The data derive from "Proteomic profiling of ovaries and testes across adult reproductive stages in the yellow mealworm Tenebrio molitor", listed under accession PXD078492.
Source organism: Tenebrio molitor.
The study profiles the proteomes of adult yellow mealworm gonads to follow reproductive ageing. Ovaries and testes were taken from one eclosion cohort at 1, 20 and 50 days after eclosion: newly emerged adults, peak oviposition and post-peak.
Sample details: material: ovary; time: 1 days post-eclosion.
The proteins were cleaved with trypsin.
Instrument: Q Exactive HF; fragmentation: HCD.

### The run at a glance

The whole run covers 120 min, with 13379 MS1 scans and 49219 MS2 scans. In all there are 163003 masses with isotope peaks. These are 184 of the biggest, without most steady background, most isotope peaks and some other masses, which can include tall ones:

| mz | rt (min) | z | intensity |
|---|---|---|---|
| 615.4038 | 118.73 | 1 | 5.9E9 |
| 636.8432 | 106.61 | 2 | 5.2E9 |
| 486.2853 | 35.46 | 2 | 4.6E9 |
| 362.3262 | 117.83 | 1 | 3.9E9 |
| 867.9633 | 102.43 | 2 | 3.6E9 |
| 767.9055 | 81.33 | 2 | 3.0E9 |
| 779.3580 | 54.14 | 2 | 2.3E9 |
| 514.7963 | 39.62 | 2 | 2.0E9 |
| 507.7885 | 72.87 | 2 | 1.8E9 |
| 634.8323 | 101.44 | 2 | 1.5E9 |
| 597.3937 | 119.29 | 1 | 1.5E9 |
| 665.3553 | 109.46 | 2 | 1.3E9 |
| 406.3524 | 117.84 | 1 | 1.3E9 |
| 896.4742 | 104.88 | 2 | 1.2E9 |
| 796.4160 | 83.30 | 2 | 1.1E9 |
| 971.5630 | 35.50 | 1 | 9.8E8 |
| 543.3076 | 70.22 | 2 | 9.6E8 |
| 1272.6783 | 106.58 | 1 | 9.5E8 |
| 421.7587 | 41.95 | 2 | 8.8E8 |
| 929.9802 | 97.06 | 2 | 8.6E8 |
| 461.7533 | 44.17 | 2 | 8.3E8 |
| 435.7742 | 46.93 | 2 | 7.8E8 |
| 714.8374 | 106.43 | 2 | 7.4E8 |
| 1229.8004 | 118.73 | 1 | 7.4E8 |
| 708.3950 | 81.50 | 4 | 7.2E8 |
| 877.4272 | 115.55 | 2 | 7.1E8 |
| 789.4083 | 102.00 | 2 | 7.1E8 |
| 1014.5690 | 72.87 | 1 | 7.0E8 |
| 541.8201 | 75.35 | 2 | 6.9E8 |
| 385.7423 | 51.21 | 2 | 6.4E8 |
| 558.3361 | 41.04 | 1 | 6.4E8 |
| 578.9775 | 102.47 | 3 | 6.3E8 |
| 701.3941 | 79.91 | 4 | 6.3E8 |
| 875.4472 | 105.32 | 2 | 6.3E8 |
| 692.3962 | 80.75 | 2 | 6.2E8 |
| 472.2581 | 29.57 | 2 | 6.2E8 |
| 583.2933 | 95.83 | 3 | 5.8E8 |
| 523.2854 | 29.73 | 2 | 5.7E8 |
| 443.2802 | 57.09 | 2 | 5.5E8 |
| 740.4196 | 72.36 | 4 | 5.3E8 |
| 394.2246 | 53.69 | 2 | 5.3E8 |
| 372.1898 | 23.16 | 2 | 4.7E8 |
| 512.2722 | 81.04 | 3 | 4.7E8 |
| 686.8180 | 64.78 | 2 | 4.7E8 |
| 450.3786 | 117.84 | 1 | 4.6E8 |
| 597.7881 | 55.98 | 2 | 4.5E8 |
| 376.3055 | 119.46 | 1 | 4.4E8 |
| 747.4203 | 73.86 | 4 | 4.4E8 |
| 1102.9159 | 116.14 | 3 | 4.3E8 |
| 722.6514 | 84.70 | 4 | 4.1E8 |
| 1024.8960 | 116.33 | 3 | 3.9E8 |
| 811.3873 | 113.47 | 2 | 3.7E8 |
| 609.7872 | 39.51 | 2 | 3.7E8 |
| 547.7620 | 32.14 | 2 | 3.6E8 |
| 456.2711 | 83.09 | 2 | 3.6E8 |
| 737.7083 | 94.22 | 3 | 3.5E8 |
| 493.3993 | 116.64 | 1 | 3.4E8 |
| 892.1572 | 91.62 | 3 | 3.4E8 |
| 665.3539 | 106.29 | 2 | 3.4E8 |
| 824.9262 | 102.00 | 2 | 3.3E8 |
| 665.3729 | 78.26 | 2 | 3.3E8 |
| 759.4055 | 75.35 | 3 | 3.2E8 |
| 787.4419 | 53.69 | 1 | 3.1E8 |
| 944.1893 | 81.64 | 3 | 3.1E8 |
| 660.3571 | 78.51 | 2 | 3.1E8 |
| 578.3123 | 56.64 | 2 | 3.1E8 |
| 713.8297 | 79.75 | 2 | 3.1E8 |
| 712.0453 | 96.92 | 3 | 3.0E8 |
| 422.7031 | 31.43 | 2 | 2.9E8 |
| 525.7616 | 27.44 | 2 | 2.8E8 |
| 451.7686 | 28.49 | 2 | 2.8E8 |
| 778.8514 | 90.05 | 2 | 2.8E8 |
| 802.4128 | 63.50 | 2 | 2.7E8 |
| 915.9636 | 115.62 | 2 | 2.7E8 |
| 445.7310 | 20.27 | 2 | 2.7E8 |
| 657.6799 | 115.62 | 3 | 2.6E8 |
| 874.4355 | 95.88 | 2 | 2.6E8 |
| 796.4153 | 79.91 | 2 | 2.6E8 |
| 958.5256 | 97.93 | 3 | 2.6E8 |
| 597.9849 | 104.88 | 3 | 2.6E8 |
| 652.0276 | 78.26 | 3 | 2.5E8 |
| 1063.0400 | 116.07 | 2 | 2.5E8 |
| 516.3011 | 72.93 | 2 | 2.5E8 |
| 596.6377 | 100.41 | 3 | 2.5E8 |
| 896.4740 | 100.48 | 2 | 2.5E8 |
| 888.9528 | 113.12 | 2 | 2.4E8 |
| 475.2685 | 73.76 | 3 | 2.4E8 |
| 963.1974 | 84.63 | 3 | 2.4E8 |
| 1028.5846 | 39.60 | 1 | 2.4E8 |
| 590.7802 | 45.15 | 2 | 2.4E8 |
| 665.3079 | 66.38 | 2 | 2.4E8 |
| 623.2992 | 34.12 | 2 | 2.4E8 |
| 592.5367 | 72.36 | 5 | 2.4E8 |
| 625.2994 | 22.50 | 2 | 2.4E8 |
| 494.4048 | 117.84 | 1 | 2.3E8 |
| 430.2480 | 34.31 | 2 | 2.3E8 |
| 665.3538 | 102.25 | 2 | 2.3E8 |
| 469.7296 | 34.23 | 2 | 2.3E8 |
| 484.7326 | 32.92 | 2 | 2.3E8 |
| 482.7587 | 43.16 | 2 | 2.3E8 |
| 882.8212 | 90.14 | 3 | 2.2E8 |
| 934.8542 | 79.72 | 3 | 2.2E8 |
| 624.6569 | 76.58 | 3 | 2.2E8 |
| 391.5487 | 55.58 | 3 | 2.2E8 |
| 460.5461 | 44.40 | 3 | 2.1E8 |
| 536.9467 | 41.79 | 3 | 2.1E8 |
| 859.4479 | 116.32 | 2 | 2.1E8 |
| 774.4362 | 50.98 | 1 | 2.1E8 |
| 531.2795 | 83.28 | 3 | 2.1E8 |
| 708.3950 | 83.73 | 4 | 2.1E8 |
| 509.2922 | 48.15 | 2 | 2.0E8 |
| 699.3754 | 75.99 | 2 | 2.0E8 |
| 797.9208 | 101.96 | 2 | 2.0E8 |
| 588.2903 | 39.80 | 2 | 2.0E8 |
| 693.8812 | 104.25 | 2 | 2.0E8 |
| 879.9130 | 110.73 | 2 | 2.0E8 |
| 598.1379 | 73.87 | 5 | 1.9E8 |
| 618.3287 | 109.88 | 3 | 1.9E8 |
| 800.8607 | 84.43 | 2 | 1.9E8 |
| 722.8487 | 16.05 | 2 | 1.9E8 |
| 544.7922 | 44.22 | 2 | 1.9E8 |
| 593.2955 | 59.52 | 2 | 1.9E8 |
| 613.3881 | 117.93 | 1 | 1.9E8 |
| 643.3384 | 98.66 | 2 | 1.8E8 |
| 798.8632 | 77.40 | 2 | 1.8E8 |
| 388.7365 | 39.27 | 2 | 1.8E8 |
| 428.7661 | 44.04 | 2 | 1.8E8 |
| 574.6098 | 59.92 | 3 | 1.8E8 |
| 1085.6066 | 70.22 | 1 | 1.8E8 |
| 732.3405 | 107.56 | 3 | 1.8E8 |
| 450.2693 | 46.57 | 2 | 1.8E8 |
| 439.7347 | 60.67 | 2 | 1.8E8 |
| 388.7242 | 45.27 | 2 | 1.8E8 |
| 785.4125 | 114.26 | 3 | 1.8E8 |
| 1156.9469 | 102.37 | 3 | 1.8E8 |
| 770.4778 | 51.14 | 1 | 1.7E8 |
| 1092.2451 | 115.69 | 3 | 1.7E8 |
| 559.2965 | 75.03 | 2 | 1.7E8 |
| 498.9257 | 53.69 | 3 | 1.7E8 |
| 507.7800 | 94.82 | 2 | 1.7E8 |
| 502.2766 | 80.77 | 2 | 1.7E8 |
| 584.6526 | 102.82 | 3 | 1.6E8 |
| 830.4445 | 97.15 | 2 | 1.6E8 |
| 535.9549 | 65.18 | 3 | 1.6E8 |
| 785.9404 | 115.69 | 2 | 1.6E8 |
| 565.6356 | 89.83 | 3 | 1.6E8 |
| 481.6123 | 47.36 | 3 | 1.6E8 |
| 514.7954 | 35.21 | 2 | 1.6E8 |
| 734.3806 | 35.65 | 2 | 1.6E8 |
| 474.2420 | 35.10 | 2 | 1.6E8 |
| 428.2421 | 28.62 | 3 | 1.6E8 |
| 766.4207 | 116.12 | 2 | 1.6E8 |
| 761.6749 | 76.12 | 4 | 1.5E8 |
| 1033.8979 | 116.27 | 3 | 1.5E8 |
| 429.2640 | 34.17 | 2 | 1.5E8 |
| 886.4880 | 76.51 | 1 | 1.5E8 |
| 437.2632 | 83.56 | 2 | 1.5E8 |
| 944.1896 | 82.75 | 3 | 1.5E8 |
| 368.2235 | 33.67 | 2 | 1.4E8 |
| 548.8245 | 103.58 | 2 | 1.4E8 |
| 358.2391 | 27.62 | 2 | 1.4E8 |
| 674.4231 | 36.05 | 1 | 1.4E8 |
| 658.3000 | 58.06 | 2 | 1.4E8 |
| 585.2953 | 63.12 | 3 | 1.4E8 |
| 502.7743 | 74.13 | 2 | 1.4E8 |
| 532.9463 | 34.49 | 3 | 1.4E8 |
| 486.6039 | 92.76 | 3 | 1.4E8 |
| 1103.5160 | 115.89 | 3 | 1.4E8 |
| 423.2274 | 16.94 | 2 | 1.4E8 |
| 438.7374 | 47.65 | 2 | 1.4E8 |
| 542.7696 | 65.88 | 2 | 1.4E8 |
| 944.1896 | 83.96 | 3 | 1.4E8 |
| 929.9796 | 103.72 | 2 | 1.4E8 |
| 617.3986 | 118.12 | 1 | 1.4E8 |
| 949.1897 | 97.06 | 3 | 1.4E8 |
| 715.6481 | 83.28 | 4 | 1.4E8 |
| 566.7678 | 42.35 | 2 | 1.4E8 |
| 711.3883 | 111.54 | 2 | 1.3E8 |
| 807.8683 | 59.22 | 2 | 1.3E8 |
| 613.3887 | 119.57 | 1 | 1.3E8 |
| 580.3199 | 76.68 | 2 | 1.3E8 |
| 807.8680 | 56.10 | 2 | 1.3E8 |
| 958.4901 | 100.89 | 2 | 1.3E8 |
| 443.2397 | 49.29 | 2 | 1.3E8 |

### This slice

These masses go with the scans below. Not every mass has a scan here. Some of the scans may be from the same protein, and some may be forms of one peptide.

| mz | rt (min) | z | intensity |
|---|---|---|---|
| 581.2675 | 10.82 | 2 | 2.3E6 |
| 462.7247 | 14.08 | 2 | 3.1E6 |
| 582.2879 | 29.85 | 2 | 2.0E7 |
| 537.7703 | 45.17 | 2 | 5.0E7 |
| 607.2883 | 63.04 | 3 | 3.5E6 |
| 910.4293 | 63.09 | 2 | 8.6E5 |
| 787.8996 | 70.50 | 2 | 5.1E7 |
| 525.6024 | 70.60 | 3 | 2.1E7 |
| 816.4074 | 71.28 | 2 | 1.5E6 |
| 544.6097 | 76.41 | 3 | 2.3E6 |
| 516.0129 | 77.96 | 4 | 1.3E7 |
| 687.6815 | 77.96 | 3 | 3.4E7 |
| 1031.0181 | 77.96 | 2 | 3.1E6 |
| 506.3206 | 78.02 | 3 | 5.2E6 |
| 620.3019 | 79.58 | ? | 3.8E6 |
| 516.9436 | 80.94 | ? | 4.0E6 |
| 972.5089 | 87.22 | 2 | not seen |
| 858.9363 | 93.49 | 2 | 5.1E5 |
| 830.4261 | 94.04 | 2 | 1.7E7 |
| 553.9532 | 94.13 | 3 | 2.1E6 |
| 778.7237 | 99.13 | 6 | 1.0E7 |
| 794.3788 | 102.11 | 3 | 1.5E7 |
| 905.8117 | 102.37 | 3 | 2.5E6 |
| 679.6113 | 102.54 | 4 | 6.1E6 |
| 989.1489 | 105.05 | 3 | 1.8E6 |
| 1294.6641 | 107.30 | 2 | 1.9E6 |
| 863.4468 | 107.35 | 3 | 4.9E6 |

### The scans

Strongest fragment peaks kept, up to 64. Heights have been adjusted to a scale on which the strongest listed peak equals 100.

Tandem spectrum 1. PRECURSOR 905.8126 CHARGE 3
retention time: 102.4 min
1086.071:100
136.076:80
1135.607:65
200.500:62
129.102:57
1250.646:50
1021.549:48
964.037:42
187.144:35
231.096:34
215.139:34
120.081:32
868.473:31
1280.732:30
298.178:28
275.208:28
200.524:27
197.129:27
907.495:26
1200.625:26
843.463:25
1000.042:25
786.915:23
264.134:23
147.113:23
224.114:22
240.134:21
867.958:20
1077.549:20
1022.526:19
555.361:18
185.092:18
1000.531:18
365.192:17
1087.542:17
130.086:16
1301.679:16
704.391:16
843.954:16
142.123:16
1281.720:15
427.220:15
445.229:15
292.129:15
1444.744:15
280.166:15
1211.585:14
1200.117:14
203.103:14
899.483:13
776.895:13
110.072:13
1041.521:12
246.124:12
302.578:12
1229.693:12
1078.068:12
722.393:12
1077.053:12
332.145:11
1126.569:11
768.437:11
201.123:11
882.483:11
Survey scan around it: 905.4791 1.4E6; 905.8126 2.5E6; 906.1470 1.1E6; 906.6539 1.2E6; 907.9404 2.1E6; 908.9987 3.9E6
Top hit: LTTEVEDLQIEVDRANAIASAAEKK as its M+1 isotope
Assignment confidence: 99%
Assignments: 1086.071 is y20^2+, 1135.607 is y21^2+, 129.102 is y1-H2O, 1250.646 is y23^2+, 1021.549 is y19^2+, 964.037 is y18^2+, 187.144 is a2, 231.096 is internal TE, 215.139 is b2, 298.178 is b3-H2O, 275.208 is y2, 197.129 is b2-H2O, 907.495 is y17^2+, 1200.625 is y22^2+ isotope, 843.463 is y16^2+, 786.915 is y15^2+, 147.113 is y1, 1077.549 is y20-NH3^2+, 185.092 is internal TT-H2O, 130.086 is y1-NH3, 704.391 is y7, 427.220 is b4-H2O, 445.229 is b4, 1211.585 is b23-H2O^2+, 1200.117 is y22^2+, 203.103 is internal TT, 899.483 is prec-H2O^3+, 1041.521 is b19^2+, 1229.693 is y12, 722.393 is y14^2+, 1077.053 is y20-H2O^2+, 332.145 is internal TTE

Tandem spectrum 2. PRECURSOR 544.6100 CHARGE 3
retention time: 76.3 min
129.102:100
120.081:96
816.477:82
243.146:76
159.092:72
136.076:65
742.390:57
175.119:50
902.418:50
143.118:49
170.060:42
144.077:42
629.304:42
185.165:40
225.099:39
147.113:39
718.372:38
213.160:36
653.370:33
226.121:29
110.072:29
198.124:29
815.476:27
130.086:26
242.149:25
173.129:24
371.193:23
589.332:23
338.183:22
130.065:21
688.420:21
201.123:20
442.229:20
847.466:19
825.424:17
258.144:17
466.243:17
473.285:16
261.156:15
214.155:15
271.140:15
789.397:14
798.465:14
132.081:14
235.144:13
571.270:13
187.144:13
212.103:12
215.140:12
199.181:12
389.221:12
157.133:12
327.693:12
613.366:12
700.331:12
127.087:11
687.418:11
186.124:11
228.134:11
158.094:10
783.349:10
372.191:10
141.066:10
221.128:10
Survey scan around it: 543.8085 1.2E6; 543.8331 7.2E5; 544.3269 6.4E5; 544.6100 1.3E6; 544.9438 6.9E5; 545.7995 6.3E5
Top hit: [+57.0215]-LAEAEETIESLNQK
Assignment confidence: 70%
Assignments: 129.102 is y1-H2O, 143.118 is a1, 147.113 is y1, 718.372 is y6, 130.086 is y1-NH3, 242.149 is b2, 371.193 is b3, 589.332 is y5, 442.229 is b4, 258.144 is y2-NH3, 214.155 is a2, 571.270 is b5, 783.349 is b7-H2O, 372.191 is y3-NH3

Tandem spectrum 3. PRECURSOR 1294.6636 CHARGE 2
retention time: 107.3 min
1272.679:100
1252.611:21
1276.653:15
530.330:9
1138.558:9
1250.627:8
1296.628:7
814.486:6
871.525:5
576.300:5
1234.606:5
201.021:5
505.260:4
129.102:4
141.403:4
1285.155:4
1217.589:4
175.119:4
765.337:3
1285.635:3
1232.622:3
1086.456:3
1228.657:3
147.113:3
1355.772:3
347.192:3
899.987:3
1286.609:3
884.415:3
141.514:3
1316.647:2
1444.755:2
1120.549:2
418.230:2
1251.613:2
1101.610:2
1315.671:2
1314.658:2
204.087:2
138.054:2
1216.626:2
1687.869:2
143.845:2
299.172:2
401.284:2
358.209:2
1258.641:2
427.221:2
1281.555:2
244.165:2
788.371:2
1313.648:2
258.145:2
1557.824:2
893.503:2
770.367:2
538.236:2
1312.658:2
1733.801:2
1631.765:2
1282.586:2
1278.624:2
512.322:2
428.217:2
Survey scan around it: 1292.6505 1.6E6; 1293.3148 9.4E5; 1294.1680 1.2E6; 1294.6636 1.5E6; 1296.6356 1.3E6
Top hit: LTTEVEDLQIEVDRANAIASAAEK as its M+2 isotope
Assignment confidence: 85%
Could also be: LTTEVEDLQ[+0.9840]IEVDRANAIASAAEK as its M+1 isotope (confidence 5%)
A deamidated peptide is hard to tell from a heavier isotope of the unmodified one.
Assignments (top candidate): 576.300 is y6, 505.260 is y5, 129.102 is y1-H2O, 1285.155 is prec-NH3^2+, 147.113 is y1, 347.192 is y3, 899.987 is y17^2+, 1444.755 is y14, 418.230 is y4, 1101.610 is y11, 1216.626 is y12, 427.221 is b4-H2O, 788.371 is b7, 258.145 is y2-H2O, 1557.824 is y15, 770.367 is b7-H2O

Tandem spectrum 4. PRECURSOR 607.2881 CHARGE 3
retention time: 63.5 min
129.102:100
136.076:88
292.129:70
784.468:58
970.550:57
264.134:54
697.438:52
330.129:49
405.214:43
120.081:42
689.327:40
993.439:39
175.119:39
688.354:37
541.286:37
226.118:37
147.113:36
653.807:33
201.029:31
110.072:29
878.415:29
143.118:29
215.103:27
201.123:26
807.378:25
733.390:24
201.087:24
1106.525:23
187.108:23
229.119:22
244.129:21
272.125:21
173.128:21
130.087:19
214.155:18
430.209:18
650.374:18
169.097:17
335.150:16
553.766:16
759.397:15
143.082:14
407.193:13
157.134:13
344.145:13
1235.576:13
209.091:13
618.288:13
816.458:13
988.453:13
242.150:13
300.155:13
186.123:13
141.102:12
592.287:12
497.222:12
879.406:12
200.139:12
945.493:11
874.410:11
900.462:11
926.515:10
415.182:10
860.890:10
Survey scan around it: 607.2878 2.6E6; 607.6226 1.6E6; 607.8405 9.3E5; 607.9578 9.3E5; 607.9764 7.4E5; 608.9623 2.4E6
Top hit: VDDLAAELDASQKEC[+57.0215]R
Assignment confidence: 99%
Assignments: 330.129 is b3, 689.327 is y12^2+, 993.439 is y8, 175.119 is y1, 653.807 is y11^2+, 878.415 is y7, 215.103 is b2, 807.378 is y6, 1106.525 is y9, 187.108 is a2, 272.125 is internal AAE, 335.150 is y2, 553.766 is y9^2+, 344.145 is internal DDL, 1235.576 is y10, 618.288 is y10^2+, 300.155 is internal DLA, 592.287 is y4, 497.222 is y8^2+, 415.182 is internal DDLA, 860.890 is y15^2+

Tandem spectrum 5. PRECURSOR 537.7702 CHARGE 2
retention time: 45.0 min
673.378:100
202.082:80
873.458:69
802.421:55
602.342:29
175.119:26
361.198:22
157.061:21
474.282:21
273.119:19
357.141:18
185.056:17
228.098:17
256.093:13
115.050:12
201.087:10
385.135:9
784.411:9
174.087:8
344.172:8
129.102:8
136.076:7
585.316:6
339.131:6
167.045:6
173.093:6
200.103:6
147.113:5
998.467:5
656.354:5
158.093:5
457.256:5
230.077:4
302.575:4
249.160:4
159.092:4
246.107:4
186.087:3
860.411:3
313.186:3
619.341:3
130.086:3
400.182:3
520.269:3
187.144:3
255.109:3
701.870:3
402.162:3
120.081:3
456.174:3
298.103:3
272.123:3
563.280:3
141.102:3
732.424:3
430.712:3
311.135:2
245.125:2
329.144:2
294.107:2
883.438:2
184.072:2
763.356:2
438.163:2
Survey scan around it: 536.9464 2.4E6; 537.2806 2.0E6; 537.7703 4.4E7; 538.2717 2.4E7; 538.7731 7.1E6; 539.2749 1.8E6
Top hit: SNAEAQLWR
Assignment confidence: 99%
Assignments: 673.378 is y5, 202.082 is b2, 873.458 is y7, 802.421 is y6, 602.342 is y4, 175.119 is y1, 361.198 is y2, 474.282 is y3, 273.119 is b3, 185.056 is b2-NH3, 256.093 is b3-NH3, 201.087 is internal AE, 385.135 is b4-NH3, 784.411 is y6-H2O, 174.087 is a2, 344.172 is y2-NH3, 585.316 is y4-NH3, 173.093 is internal AE-CO, 200.103 is internal AQ, 656.354 is y5-NH3, 158.093 is y1-NH3, 457.256 is y3-NH3, 159.092 is Imm-W, 186.087 is internal NA, 313.186 is internal AQL, 400.182 is internal AEAQ, 255.109 is b3-H2O, 402.162 is b4, 456.174 is b5-NH3, 272.123 is internal AEA, 311.135 is internal EAQ-H2O, 245.125 is a3, 329.144 is internal EAQ, 184.072 is b2-H2O

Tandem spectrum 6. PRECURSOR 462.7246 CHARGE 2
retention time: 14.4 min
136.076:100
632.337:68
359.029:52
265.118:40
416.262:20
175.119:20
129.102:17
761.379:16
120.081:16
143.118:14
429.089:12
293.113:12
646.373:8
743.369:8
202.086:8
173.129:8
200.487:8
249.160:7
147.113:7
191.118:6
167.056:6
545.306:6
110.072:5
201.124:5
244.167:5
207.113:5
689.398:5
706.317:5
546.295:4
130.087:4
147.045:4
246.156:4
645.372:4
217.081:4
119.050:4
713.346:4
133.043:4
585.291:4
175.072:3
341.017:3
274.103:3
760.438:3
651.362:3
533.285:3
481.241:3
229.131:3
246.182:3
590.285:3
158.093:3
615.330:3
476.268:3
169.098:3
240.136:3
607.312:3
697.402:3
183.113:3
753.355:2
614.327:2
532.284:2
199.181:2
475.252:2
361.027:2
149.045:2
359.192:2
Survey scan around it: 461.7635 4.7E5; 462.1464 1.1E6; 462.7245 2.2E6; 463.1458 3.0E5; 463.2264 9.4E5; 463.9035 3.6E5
Top hit: YESEGIAR
Assignment confidence: 99%
Assignments: 136.076 is Imm-Y, 632.337 is y6, 265.118 is a2, 416.262 is y4, 175.119 is y1, 761.379 is y7, 293.113 is b2, 743.369 is y7-H2O, 545.306 is y5, 246.156 is y2, 217.081 is internal ES, 274.103 is internal SEG, 229.131 is y2-NH3, 158.093 is y1-NH3, 614.327 is y6-H2O

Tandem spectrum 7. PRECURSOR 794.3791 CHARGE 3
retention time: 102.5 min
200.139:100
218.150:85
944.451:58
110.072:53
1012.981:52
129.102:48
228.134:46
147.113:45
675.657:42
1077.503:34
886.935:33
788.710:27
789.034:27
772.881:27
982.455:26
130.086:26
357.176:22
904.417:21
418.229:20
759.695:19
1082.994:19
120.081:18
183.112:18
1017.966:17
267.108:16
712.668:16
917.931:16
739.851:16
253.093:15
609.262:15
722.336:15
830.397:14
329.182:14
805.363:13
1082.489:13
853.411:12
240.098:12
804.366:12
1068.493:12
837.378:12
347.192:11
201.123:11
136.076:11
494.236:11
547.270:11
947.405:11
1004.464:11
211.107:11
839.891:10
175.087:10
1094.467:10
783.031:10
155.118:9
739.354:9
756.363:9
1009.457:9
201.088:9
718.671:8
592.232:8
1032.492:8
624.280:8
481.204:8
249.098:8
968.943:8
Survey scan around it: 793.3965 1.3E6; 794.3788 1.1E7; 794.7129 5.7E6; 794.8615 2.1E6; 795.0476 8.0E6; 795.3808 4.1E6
Top hit: NLEHDLDNIREQVEEEAEAK
Assignment confidence: 99%
Assignments: 200.139 is a2, 218.150 is y2, 944.451 is y16^2+, 110.072 is Imm-H, 1012.981 is y17^2+, 129.102 is y1-H2O, 228.134 is b2, 147.113 is y1, 675.657 is y17^3+, 1077.503 is y18^2+, 886.935 is y15^2+, 788.710 is prec-NH3^3+, 772.881 is y13^2+, 982.455 is b16^2+, 130.086 is y1-NH3, 357.176 is b3, 904.417 is y8, 418.229 is y4, 1082.994 is b18^2+ isotope, 1017.966 is b17^2+, 267.108 is internal EH, 917.931 is b15^2+, 739.851 is b12^2+ isotope, 253.093 is internal HD, 609.262 is b5, 830.397 is y14^2+, 329.182 is a3, 805.363 is y7, 1082.489 is b18^2+, 853.411 is b14^2+, 1068.493 is y18-H2O^2+, 837.378 is b7, 347.192 is y3, 201.123 is y2-NH3, 494.236 is b4, 547.270 is y5, 1004.464 is y17-NH3^2+, 211.107 is b2-NH3, 739.354 is b12^2+, 756.363 is y19^3+, 1009.457 is b17-NH3^2+, 201.088 is internal EA, 718.671 is y18^3+, 592.232 is b5-NH3, 1032.492 is y9, 481.204 is internal HDLD, 249.098 is internal EH-H2O

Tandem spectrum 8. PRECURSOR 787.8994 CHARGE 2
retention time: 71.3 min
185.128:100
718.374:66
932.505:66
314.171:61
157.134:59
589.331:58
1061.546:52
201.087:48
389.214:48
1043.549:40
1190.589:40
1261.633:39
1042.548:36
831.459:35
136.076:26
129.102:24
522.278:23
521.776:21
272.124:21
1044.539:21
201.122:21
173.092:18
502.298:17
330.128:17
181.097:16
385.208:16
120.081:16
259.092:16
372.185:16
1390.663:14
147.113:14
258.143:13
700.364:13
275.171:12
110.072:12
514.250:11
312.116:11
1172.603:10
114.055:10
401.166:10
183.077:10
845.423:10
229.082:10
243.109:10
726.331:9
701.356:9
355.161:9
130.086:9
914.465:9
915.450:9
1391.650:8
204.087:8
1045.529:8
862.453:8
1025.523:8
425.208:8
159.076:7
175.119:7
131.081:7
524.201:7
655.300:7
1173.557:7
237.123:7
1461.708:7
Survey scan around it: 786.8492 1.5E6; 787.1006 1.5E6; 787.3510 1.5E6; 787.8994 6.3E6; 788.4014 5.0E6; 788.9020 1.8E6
Top hit: LAEAEETIESLNQK
Assignment confidence: 99%
Assignments: 185.128 is b2, 718.374 is y6, 932.505 is y8, 314.171 is b3, 157.134 is a2, 589.331 is y5, 1061.546 is y9, 201.087 is internal AE, 389.214 is y3, 1190.589 is y10, 1261.633 is y11, 831.459 is y7, 129.102 is y1-H2O, 272.124 is internal AEA, 201.122 is internal SL, 173.092 is internal AE-CO, 502.298 is y4, 330.128 is internal EAE, 385.208 is b4, 259.092 is internal EE, 372.185 is y3-NH3, 1390.663 is y12, 147.113 is y1, 258.143 is y2-NH3, 700.364 is y6-H2O, 275.171 is y2, 514.250 is b5, 312.116 is internal EAE-H2O, 401.166 is internal AEAE, 183.077 is internal AE-H2O, 243.109 is internal NQ, 726.331 is b7-H2O, 130.086 is y1-NH3, 1173.557 is y10-NH3, 1461.708 is y13

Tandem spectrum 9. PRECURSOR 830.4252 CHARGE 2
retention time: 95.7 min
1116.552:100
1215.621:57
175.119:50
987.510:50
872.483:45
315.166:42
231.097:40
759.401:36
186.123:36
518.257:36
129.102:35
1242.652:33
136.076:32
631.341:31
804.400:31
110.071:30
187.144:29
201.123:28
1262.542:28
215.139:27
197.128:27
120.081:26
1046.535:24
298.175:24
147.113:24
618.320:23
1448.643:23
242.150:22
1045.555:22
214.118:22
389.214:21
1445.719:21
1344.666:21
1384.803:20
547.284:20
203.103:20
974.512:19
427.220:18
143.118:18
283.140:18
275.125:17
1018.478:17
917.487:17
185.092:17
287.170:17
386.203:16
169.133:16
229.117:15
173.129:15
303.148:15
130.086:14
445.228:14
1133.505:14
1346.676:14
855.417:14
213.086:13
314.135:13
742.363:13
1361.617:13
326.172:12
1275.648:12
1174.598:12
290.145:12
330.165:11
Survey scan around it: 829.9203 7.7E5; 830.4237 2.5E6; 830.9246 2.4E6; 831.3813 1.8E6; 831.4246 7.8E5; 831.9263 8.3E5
Top hit: LTTEVEDLQIEVDR
Assignment confidence: 99%
Assignments: 1116.552 is y9, 1215.621 is y10, 175.119 is y1, 987.510 is y8, 872.483 is y7, 231.097 is internal TE, 759.401 is y6, 518.257 is y4, 631.341 is y5, 187.144 is a2, 201.123 is internal EV-CO, 215.139 is b2, 197.128 is b2-H2O, 298.175 is b3-H2O, 242.150 is internal LQ, 389.214 is y3, 1445.719 is y12, 1344.666 is y11, 203.103 is internal TT, 427.220 is b4-H2O, 185.092 is internal TT-H2O, 229.117 is internal EV, 445.228 is b4, 213.086 is internal TE-H2O, 290.145 is y2, 330.165 is internal TEV
Probable co-eluting peptide: NVSVEDYFNAYNAR [z=2] - 214.118 is b2, 1018.478 is y8, 1133.505 is y9, 1262.542 is y10, 1361.617 is y11, 1448.643 is y12

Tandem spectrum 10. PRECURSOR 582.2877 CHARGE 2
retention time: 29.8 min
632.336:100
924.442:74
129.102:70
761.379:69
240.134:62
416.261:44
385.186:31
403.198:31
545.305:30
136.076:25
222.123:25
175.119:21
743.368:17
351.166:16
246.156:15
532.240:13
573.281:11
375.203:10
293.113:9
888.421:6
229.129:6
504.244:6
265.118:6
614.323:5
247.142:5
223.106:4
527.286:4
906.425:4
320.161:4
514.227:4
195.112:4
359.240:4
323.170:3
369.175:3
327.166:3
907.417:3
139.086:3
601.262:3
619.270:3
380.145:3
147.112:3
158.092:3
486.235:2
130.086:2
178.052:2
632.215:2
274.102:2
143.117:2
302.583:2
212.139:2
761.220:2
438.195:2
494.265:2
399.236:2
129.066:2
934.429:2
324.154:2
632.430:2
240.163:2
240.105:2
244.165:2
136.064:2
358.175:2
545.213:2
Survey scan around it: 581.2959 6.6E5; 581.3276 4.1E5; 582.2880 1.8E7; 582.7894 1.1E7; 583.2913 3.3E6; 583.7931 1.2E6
Compared with scan 6, this peptide measures about 239.13 Da heavier. Shared peaks include scan 6's y1, y2, y4, y5, y6 and y7. Moved by the same mass: that scan's b2 to 532.240 (b4 here).
Top hit: [-17.0265]-QKYESEGIAR
Assignment confidence: 99%
Assignments: 632.336 is y6, 924.442 is y8, 761.379 is y7, 240.134 is b2, 416.261 is y4, 385.186 is b3-H2O, 403.198 is b3, 545.305 is y5, 136.076 is Imm-Y, 222.123 is b2-H2O, 175.119 is y1, 743.368 is y7-H2O, 246.156 is y2, 532.240 is b4, 573.281 is prec-H2O^2+, 375.203 is a3, 293.113 is internal YE, 229.129 is y2-NH3, 504.244 is a4, 265.118 is internal YE-CO, 614.323 is y6-H2O, 223.106 is b2-NH3, 906.425 is y8-H2O, 514.227 is b4-H2O, 359.240 is y3, 907.417 is y8-NH3, 601.262 is b5-H2O, 619.270 is b5, 380.145 is internal YES, 158.092 is y1-NH3, 274.102 is internal SEG, 212.139 is a2, 399.236 is y4-NH3

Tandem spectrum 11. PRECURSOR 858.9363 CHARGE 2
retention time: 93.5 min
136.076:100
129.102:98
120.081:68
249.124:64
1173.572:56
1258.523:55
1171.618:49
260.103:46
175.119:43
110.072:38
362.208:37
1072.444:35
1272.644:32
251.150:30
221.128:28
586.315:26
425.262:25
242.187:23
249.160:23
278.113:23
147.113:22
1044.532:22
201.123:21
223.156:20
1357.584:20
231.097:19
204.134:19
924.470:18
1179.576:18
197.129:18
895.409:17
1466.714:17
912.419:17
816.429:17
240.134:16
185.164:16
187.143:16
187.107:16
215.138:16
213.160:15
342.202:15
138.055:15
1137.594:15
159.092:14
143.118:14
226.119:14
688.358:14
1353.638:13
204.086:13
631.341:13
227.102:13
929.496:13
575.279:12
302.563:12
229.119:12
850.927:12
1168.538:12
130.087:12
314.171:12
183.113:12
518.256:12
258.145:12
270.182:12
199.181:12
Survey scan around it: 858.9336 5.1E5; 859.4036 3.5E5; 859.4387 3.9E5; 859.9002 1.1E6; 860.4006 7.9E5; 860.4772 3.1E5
Top hit: LTTEVEDLQIE[+57.0215]VDR
Assignment confidence: 40%
Could also be: LTTEVEDLQIEVD[+57.0215]R (confidence 30%)
Positional isomers that this scan does not fully resolve.
Assignments (top candidate): 1173.572 is y9, 175.119 is y1, 1272.644 is y10, 1044.532 is y8, 197.129 is b2-H2O, 816.429 is y6, 187.143 is a2, 215.138 is b2, 688.358 is y5, 929.496 is y7, 575.279 is y4

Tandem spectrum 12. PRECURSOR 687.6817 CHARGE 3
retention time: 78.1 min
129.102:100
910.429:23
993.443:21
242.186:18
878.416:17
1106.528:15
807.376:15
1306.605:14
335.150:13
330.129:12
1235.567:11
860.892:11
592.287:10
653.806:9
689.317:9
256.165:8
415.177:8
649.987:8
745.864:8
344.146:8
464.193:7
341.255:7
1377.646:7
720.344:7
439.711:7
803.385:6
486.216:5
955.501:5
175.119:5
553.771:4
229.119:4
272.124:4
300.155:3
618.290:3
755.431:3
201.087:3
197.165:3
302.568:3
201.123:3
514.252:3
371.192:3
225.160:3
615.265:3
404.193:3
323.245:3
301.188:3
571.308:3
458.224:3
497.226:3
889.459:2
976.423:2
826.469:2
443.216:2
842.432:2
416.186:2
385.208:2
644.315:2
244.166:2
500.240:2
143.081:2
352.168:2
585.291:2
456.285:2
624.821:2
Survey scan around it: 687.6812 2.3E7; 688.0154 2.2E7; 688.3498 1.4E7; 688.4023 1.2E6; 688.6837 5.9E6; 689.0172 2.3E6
Relative to scan 4, this peptide measures about 241.18 Da heavier. Recurring here: scan 4's y8^2+, y9, y9^2+, y10, y10^2+, y11^2+, y12^2+ and y15^2+. Shifted by that mass: that scan's b2 to 456.285 (b4 here), b3 to 571.308 (b5 here).
Top hit: LKVDDLAAELDASQKEC[+57.0215]R
Assignment confidence: 99%
Assignments: 910.429 is y16^2+, 993.443 is y8, 242.186 is b2, 878.416 is y7, 1106.528 is y9, 807.376 is y6, 1306.605 is y11, 335.150 is y2, 330.129 is internal VDD, 1235.567 is y10, 860.892 is y15^2+, 592.287 is y4, 653.806 is y11^2+, 689.317 is y12^2+, 256.165 is internal LAA, 649.987 is y17^3+, 745.864 is y13^2+, 344.146 is internal DDL, 464.193 is y3, 341.255 is b3, 1377.646 is y12, 720.344 is y5, 439.711 is y7^2+, 803.385 is y14^2+, 955.501 is b9, 175.119 is y1, 553.771 is y9^2+, 229.119 is internal DL, 272.124 is internal AAE, 300.155 is internal DLA, 618.290 is y10^2+, 755.431 is b7, 201.087 is internal AE, 201.123 is internal DL-CO, 371.192 is internal DLAA, 225.160 is b2-NH3, 404.193 is y6^2+, 323.245 is b3-H2O, 571.308 is b5, 458.224 is internal KVDD, 497.226 is y8^2+, 976.423 is y8-NH3, 826.469 is b8, 443.216 is internal VDDL, 385.208 is internal LAAE, 143.081 is internal AA, 352.168 is y5-NH3^2+, 456.285 is b4

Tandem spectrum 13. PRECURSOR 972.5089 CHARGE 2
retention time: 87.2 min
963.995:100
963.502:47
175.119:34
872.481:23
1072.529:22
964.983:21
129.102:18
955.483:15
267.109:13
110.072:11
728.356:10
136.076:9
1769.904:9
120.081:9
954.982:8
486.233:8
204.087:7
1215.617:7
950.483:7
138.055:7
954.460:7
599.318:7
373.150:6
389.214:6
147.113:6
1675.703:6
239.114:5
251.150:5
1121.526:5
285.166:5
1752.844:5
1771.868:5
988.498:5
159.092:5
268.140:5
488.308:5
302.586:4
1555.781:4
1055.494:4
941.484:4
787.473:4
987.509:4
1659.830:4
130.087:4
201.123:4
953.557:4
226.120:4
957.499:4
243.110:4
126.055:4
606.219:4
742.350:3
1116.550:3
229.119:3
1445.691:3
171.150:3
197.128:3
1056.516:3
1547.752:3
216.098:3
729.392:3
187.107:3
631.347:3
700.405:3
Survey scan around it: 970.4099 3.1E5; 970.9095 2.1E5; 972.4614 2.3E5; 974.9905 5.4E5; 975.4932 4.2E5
Against scan 9, the neutral mass is about 284.17 Da heavier. Shared peaks include that scan's y1, y3, y5, y7, y8, y9, y10 and y12. Shifted by that mass: that scan's b4 to 729.392 (b6 here).
Top hit: QRLTTEVEDLQIEVDR
Assignment confidence: 99%
Assignments: 963.995 is prec-NH3^2+, 963.502 is prec-H2O^2+, 175.119 is y1, 872.481 is y7, 1072.529 is b9, 1769.904 is b15, 1215.617 is y10, 389.214 is y3, 285.166 is b2, 1752.844 is b15-NH3, 268.140 is b2-NH3, 1555.781 is b13, 1055.494 is b9-NH3, 987.509 is y8, 1659.830 is y14, 201.123 is internal EV-CO, 957.499 is b8, 1116.550 is y9, 229.119 is internal EV, 1445.691 is y12, 729.392 is b6, 631.347 is y5

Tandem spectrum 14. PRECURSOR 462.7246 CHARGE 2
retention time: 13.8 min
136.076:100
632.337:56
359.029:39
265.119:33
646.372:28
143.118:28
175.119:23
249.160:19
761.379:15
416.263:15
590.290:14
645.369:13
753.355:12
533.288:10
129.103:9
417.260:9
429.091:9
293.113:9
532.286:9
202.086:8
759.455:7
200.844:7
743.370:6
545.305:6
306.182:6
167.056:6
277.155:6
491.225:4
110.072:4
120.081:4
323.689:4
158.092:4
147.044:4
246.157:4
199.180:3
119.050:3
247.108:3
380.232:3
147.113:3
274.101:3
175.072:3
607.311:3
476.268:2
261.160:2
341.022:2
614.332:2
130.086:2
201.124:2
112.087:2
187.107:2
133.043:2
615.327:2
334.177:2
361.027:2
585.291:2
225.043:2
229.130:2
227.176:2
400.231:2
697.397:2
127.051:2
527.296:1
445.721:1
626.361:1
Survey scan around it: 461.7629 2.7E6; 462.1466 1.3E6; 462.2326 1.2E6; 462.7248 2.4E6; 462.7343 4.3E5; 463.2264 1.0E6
The same precursor as scan 6. The peaks in common include that scan's b2, y1, y2, y4, y5, y6 and y7.
Top hit: YESEGIAR
Assignment confidence: 99%
Assignments: 136.076 is Imm-Y, 632.337 is y6, 265.119 is a2, 175.119 is y1, 761.379 is y7, 416.263 is y4, 293.113 is b2, 743.370 is y7-H2O, 545.305 is y5, 158.092 is y1-NH3, 246.157 is y2, 274.101 is internal SEG, 614.332 is y6-H2O, 112.087 is Imm-R-NH3, 229.130 is y2-NH3, 527.296 is y5-H2O

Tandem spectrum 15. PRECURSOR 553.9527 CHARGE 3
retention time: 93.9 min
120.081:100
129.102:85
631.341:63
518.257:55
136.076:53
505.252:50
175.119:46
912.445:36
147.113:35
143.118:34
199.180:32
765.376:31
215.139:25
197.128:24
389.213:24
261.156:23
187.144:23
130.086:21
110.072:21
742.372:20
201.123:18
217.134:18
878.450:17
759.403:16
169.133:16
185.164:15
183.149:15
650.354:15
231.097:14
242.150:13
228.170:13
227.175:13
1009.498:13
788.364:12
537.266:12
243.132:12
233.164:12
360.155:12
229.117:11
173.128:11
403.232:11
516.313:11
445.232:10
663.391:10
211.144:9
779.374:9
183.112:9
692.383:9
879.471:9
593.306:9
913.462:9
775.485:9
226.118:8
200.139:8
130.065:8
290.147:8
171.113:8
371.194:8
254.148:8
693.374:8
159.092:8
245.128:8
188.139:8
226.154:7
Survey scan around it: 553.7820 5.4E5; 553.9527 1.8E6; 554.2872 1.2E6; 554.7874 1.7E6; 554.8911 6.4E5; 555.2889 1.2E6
The same neutral mass as scan 9, at another charge, but 2 min earlier. The peaks in common include scan 9's b2, b4, y1, y2, y3, y4, y5 and y6.
Top hit: LTTEVEDLQIEVDR
Assignment confidence: 99%
Assignments: 631.341 is y5, 518.257 is y4, 175.119 is y1, 765.376 is y13-NH3^2+, 215.139 is b2, 197.128 is b2-H2O, 389.213 is y3, 187.144 is a2, 742.372 is y6-NH3, 759.403 is y6, 788.364 is b7, 445.232 is b4, 290.147 is y2, 371.194 is y6-H2O^2+

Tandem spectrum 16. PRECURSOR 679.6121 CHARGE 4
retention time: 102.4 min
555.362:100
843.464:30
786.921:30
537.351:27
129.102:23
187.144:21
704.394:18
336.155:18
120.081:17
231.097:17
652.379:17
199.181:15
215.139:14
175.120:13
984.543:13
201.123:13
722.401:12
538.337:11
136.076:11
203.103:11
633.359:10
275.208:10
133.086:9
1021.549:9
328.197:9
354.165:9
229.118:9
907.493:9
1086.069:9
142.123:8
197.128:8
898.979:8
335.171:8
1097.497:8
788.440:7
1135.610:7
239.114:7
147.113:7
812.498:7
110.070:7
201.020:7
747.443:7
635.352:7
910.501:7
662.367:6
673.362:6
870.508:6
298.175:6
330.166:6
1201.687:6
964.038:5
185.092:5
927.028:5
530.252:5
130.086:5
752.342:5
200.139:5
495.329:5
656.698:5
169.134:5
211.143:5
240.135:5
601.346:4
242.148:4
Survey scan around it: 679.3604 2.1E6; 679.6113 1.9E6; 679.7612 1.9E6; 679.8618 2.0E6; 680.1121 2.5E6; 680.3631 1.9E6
Top hit: LTTEVEDLQIEVDRANAIASAAEKK as its M+1 isotope
Assignment confidence: 99%
Assignments: 843.464 is y16^2+, 786.921 is y15^2+, 129.102 is y1-H2O, 187.144 is a2, 704.394 is y7, 215.139 is b2, 984.543 is y10-H2O, 722.401 is y14^2+, 633.359 is y6, 275.208 is y2, 1021.549 is y19^2+, 907.493 is y17^2+, 1086.069 is y20^2+, 197.128 is b2-H2O, 898.979 is y17-NH3^2+, 1135.610 is y21^2+, 147.113 is y1, 870.508 is y9-H2O, 298.175 is b3-H2O, 330.166 is internal TEV, 964.038 is y18^2+, 130.086 is y1-NH3

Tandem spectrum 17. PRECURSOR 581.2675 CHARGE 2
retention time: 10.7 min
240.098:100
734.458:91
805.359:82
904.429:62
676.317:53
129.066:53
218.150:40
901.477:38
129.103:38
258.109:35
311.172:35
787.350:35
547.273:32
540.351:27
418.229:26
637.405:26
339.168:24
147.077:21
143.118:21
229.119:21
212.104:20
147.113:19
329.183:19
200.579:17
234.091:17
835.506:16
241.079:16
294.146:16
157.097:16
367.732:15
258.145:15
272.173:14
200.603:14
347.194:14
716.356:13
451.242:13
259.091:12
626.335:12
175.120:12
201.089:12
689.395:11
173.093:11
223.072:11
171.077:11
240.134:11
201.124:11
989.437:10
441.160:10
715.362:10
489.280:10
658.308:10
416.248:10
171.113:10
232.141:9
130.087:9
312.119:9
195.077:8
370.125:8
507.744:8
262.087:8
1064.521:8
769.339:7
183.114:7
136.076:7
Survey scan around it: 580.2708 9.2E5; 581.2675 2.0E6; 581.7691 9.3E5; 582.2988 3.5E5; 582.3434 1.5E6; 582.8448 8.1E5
Against scan 7, the neutral mass is about 1219.60 Da lighter. Recurring here: that scan's y1, y2, y3, y4, y5, y7 and y8.
Top hit: EQVEEEAEAK
Assignment confidence: 99%
Assignments: 240.098 is b2-H2O, 805.359 is y7, 904.429 is y8, 676.317 is y6, 218.150 is y2, 129.103 is y1-H2O, 258.109 is b2, 787.350 is y7-H2O, 547.273 is y5, 418.229 is y4, 339.168 is b3-H2O, 229.119 is internal VE, 147.113 is y1, 329.183 is a3, 347.194 is y3, 201.089 is internal EA, 173.093 is internal EA-CO, 201.124 is y2-NH3, 658.308 is y6-H2O, 130.087 is y1-NH3, 507.744 is y9-H2O^2+

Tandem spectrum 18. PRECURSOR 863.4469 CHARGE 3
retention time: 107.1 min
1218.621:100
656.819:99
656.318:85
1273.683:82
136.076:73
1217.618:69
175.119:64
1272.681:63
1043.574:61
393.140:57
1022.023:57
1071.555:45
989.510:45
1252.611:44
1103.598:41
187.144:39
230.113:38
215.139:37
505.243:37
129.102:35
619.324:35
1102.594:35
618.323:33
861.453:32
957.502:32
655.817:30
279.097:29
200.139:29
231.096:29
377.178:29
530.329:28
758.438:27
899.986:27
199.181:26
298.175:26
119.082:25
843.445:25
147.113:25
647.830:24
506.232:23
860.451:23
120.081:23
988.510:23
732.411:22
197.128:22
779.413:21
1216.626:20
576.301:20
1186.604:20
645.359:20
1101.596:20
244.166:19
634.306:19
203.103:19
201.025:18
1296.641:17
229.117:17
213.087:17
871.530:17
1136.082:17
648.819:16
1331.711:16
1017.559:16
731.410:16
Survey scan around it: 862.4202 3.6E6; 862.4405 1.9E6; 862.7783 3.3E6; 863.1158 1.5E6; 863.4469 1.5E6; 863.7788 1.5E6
Top hit: LTTEVEDLQIEVDRANAIASAAEK as its M+2 isotope
Assignment confidence: 99%
Assignments: 1022.023 is y19^2+, 1071.555 is y20^2+, 1103.598 is y11 2nd isotope, 187.144 is a2, 230.113 is internal ASA, 215.139 is b2, 129.102 is y1-H2O, 1102.594 is y11 isotope, 957.502 is y18^2+, 899.986 is y17^2+, 298.175 is b3-H2O, 843.445 is y16^2+, 147.113 is y1, 197.128 is b2-H2O, 779.413 is y15^2+, 1216.626 is y12, 576.301 is y6, 1186.604 is y22^2+, 1101.596 is y11, 1136.082 is y21^2+

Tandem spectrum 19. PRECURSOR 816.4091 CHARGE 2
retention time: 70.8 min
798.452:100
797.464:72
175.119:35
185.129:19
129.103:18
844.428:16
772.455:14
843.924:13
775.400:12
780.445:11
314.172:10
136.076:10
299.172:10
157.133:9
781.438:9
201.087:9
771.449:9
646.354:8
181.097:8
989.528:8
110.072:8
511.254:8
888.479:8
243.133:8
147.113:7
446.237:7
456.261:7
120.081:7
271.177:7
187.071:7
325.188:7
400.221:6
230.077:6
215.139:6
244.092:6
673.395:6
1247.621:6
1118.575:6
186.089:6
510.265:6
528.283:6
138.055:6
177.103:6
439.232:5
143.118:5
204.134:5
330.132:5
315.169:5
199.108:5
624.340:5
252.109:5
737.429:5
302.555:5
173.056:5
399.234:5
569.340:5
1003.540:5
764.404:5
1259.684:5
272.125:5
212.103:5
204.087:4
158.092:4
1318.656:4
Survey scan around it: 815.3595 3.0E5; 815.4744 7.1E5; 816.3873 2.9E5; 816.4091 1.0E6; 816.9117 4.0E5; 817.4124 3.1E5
Top hit: unknown

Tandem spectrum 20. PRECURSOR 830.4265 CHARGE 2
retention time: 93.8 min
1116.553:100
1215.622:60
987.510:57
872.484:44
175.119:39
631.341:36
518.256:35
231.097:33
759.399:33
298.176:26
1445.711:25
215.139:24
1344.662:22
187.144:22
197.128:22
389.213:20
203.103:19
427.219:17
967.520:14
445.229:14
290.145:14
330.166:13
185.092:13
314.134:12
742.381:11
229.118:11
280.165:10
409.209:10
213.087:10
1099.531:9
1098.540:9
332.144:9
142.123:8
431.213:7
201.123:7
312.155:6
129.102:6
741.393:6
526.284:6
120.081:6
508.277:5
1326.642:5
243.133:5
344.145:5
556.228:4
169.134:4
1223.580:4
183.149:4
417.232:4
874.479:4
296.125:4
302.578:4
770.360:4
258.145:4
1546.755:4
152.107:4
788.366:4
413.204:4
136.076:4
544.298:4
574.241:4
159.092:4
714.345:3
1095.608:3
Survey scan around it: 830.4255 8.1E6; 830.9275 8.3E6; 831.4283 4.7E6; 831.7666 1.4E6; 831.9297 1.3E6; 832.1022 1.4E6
Same neutral mass as scan 15, at another charge and at about the same time. Recurring here: that scan's b4, b7, y1, y2, y3, y4, y5 and y6.
Top hit: LTTEVEDLQIEVDR
Assignment confidence: 99%
Assignments: 1116.553 is y9, 1215.622 is y10, 987.510 is y8, 872.484 is y7, 175.119 is y1, 631.341 is y5, 518.256 is y4, 231.097 is internal TE, 759.399 is y6, 298.176 is b3-H2O, 1445.711 is y12, 215.139 is b2, 1344.662 is y11, 187.144 is a2, 197.128 is b2-H2O, 389.213 is y3, 203.103 is internal TT, 427.219 is b4-H2O, 445.229 is b4, 290.145 is y2, 330.166 is internal TEV, 185.092 is internal TT-H2O, 314.134 is internal TTE-H2O, 229.118 is internal EV, 213.087 is internal TE-H2O, 1099.531 is y9-NH3, 1098.540 is y9-H2O, 332.144 is internal TTE, 431.213 is internal TTEV, 201.123 is internal EV-CO, 312.155 is internal TEV-H2O, 741.393 is y6-H2O, 526.284 is b5-H2O, 1326.642 is y11-H2O, 243.133 is internal IE, 344.145 is internal VED, 417.232 is a4, 770.360 is b7-H2O, 1546.755 is y13, 788.366 is b7, 544.298 is b5

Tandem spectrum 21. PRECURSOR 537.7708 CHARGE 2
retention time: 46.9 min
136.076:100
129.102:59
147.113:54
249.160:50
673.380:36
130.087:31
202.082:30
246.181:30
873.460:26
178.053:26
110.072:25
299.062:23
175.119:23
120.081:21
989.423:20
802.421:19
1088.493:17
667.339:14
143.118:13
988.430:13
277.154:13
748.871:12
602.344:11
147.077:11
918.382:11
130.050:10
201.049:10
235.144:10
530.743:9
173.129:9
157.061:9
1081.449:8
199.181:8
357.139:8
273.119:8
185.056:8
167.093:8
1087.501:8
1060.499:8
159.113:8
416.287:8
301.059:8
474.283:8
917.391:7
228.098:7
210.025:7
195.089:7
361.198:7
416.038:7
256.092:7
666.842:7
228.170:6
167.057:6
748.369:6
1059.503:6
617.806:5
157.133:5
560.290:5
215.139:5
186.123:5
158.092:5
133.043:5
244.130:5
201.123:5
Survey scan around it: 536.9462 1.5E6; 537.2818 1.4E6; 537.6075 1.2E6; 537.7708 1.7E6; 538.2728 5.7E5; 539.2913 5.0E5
Same precursor as scan 5, but 2 min later. The peaks in common include scan 5's b3, y1, y2, y3, y4, y5, y6 and y7.
Top hit: SNAEAQLWR
Assignment confidence: 99%
Assignments: 673.380 is y5, 202.082 is b2, 873.460 is y7, 175.119 is y1, 802.421 is y6, 602.344 is y4, 273.119 is b3, 185.056 is b2-NH3, 474.283 is y3, 361.198 is y2, 256.092 is b3-NH3, 158.092 is y1-NH3

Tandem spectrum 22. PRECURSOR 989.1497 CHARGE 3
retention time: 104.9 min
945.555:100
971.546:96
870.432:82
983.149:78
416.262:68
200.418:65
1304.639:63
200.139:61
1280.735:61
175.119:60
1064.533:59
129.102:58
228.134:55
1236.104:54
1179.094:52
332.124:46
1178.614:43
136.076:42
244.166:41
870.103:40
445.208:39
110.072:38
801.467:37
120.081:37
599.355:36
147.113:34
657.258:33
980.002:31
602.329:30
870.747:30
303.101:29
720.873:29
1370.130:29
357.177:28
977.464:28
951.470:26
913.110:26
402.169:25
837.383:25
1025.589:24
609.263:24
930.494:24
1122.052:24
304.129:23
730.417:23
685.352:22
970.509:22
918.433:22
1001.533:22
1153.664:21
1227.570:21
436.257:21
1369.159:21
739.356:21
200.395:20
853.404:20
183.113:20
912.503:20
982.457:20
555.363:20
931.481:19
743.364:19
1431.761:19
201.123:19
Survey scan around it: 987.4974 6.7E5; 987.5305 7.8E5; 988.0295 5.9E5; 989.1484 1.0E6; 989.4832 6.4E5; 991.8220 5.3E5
Top hit: NLEHDLDNIREQVEEEAEAKADIQR as its M+1 isotope
Assignment confidence: 99%
Assignments: 983.149 is prec-NH3^3+, 416.262 is y3, 1304.639 is y22^2+, 200.139 is a2, 175.119 is y1, 1064.533 is y18^2+, 228.134 is b2, 1236.104 is y21^2+, 1178.614 is y20^2+, 110.072 is Imm-H, 801.467 is y7, 602.329 is y5, 357.177 is b3, 913.110 is y23^3+, 837.383 is b7, 609.263 is b5, 930.494 is y8, 1122.052 is y19^2+, 730.417 is y6, 1001.533 is y9, 1227.570 is y21-NH3^2+, 1369.159 is y23^2+, 739.356 is b12^2+, 853.404 is b14^2+, 912.503 is y8-H2O, 982.457 is b16^2+

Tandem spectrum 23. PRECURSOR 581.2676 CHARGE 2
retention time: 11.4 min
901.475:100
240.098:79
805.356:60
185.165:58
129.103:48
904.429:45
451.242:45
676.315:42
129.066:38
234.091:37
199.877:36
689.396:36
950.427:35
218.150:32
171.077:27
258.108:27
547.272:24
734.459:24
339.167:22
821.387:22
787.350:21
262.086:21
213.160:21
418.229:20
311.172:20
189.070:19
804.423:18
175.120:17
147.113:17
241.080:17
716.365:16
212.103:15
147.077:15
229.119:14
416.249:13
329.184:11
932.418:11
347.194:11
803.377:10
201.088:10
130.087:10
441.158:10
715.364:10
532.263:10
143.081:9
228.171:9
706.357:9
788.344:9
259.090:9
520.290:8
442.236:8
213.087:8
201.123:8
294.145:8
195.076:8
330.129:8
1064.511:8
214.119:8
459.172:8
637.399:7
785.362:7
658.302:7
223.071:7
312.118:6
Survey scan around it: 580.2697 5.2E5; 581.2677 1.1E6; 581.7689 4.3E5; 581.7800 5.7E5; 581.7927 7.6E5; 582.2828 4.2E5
The same precursor as scan 17. The peaks in common include scan 17's y1, y2, y3, y4, y5, y6, y7 and y8.
Top hit: EQVEEEAEAK
Assignment confidence: 99%
Assignments: 240.098 is b2-H2O, 805.356 is y7, 129.103 is y1-H2O, 904.429 is y8, 676.315 is y6, 218.150 is y2, 258.108 is b2, 547.272 is y5, 339.167 is b3-H2O, 787.350 is y7-H2O, 418.229 is y4, 147.113 is y1, 241.080 is b2-NH3, 329.184 is a3, 347.194 is y3, 130.087 is y1-NH3, 201.123 is y2-NH3, 330.129 is internal EEA, 459.172 is internal EEEA, 658.302 is y6-H2O, 312.118 is internal EEA-H2O
Probable co-eluting peptide: VLEDADMNKK [z=2] - 213.160 is b2, 520.290 is y4, 706.357 is y6, 821.387 is y7, 950.427 is y8

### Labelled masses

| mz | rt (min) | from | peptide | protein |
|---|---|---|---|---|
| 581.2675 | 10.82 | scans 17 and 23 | EQVEEEAEAK | Myosin heavy chain, muscle (A0A8J6HQ90) |
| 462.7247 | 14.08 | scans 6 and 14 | YESEGIAR | Myosin heavy chain, muscle (A0A8J6HQ90) |
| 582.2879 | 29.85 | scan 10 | [-17.0265]-QKYESEGIAR | Myosin heavy chain, muscle (A0A8J6HQ90) |
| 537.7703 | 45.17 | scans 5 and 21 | SNAEAQLWR | Myosin heavy chain, muscle (A0A8J6HQ90) |
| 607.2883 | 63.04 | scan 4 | VDDLAAELDASQKEC[+57.0215]R | Myosin heavy chain, muscle (A0A8J6HQ90) |
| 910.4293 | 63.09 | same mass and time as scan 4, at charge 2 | VDDLAAELDASQKEC[+57.0215]R | Myosin heavy chain, muscle (A0A8J6HQ90) |
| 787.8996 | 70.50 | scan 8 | LAEAEETIESLNQK | Myosin heavy chain, muscle (A0A8J6HQ90) |
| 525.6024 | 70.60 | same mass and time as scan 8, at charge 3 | LAEAEETIESLNQK | Myosin heavy chain, muscle (A0A8J6HQ90) |
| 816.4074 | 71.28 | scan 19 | unknown | - |
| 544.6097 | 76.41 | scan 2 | [+57.0215]-LAEAEETIESLNQK (uncertain) | Myosin heavy chain, muscle (A0A8J6HQ90), if the peptide is right |
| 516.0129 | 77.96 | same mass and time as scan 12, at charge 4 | LKVDDLAAELDASQKEC[+57.0215]R | Myosin heavy chain, muscle (A0A8J6HQ90) |
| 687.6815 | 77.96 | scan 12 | LKVDDLAAELDASQKEC[+57.0215]R | Myosin heavy chain, muscle (A0A8J6HQ90) |
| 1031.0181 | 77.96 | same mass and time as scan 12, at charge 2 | LKVDDLAAELDASQKEC[+57.0215]R | Myosin heavy chain, muscle (A0A8J6HQ90) |
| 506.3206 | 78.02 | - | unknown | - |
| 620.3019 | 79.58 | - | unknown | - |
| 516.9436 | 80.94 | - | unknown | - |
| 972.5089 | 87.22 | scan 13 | QRLTTEVEDLQIEVDR | Myosin heavy chain, muscle (A0A8J6HQ90) |
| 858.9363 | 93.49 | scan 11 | LTTEVEDLQIE[+57.0215]VDR (only a guess) | Myosin heavy chain, muscle (A0A8J6HQ90), if the peptide is right |
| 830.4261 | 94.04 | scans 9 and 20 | LTTEVEDLQIEVDR | Myosin heavy chain, muscle (A0A8J6HQ90) |
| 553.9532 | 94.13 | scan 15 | LTTEVEDLQIEVDR | Myosin heavy chain, muscle (A0A8J6HQ90) |
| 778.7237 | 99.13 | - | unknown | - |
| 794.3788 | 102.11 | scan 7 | NLEHDLDNIREQVEEEAEAK | Myosin heavy chain, muscle (A0A8J6HQ90) |
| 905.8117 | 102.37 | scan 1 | LTTEVEDLQIEVDRANAIASAAEKK as its M+1 isotope | Myosin heavy chain, muscle (A0A8J6HQ90) |
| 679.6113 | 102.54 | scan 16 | LTTEVEDLQIEVDRANAIASAAEKK as its M+1 isotope | Myosin heavy chain, muscle (A0A8J6HQ90) |
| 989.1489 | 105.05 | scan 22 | NLEHDLDNIREQVEEEAEAKADIQR as its M+1 isotope | Myosin heavy chain, muscle (A0A8J6HQ90) |
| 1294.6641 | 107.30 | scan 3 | LTTEVEDLQIEVDRANAIASAAEK as its M+2 isotope | Myosin heavy chain, muscle (A0A8J6HQ90) |
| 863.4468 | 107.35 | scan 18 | LTTEVEDLQIEVDRANAIASAAEK as its M+2 isotope | Myosin heavy chain, muscle (A0A8J6HQ90) |

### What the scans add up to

- Scans 1, 3, 4, 5, 6, 7, 8, 9, 10, 12, 13, 14, 15, 16, 17, 18, 20, 21, 22 and 23: 13 peptides of Myosin heavy chain, muscle (GEV33_005107, A0A8J6HQ90). These scans cover residues 1737-1761, 1766-1784, 1799-1812, 1821-1847 and 1860-1877 of its 2370 residues. Scans 2 and 11 may belong here too.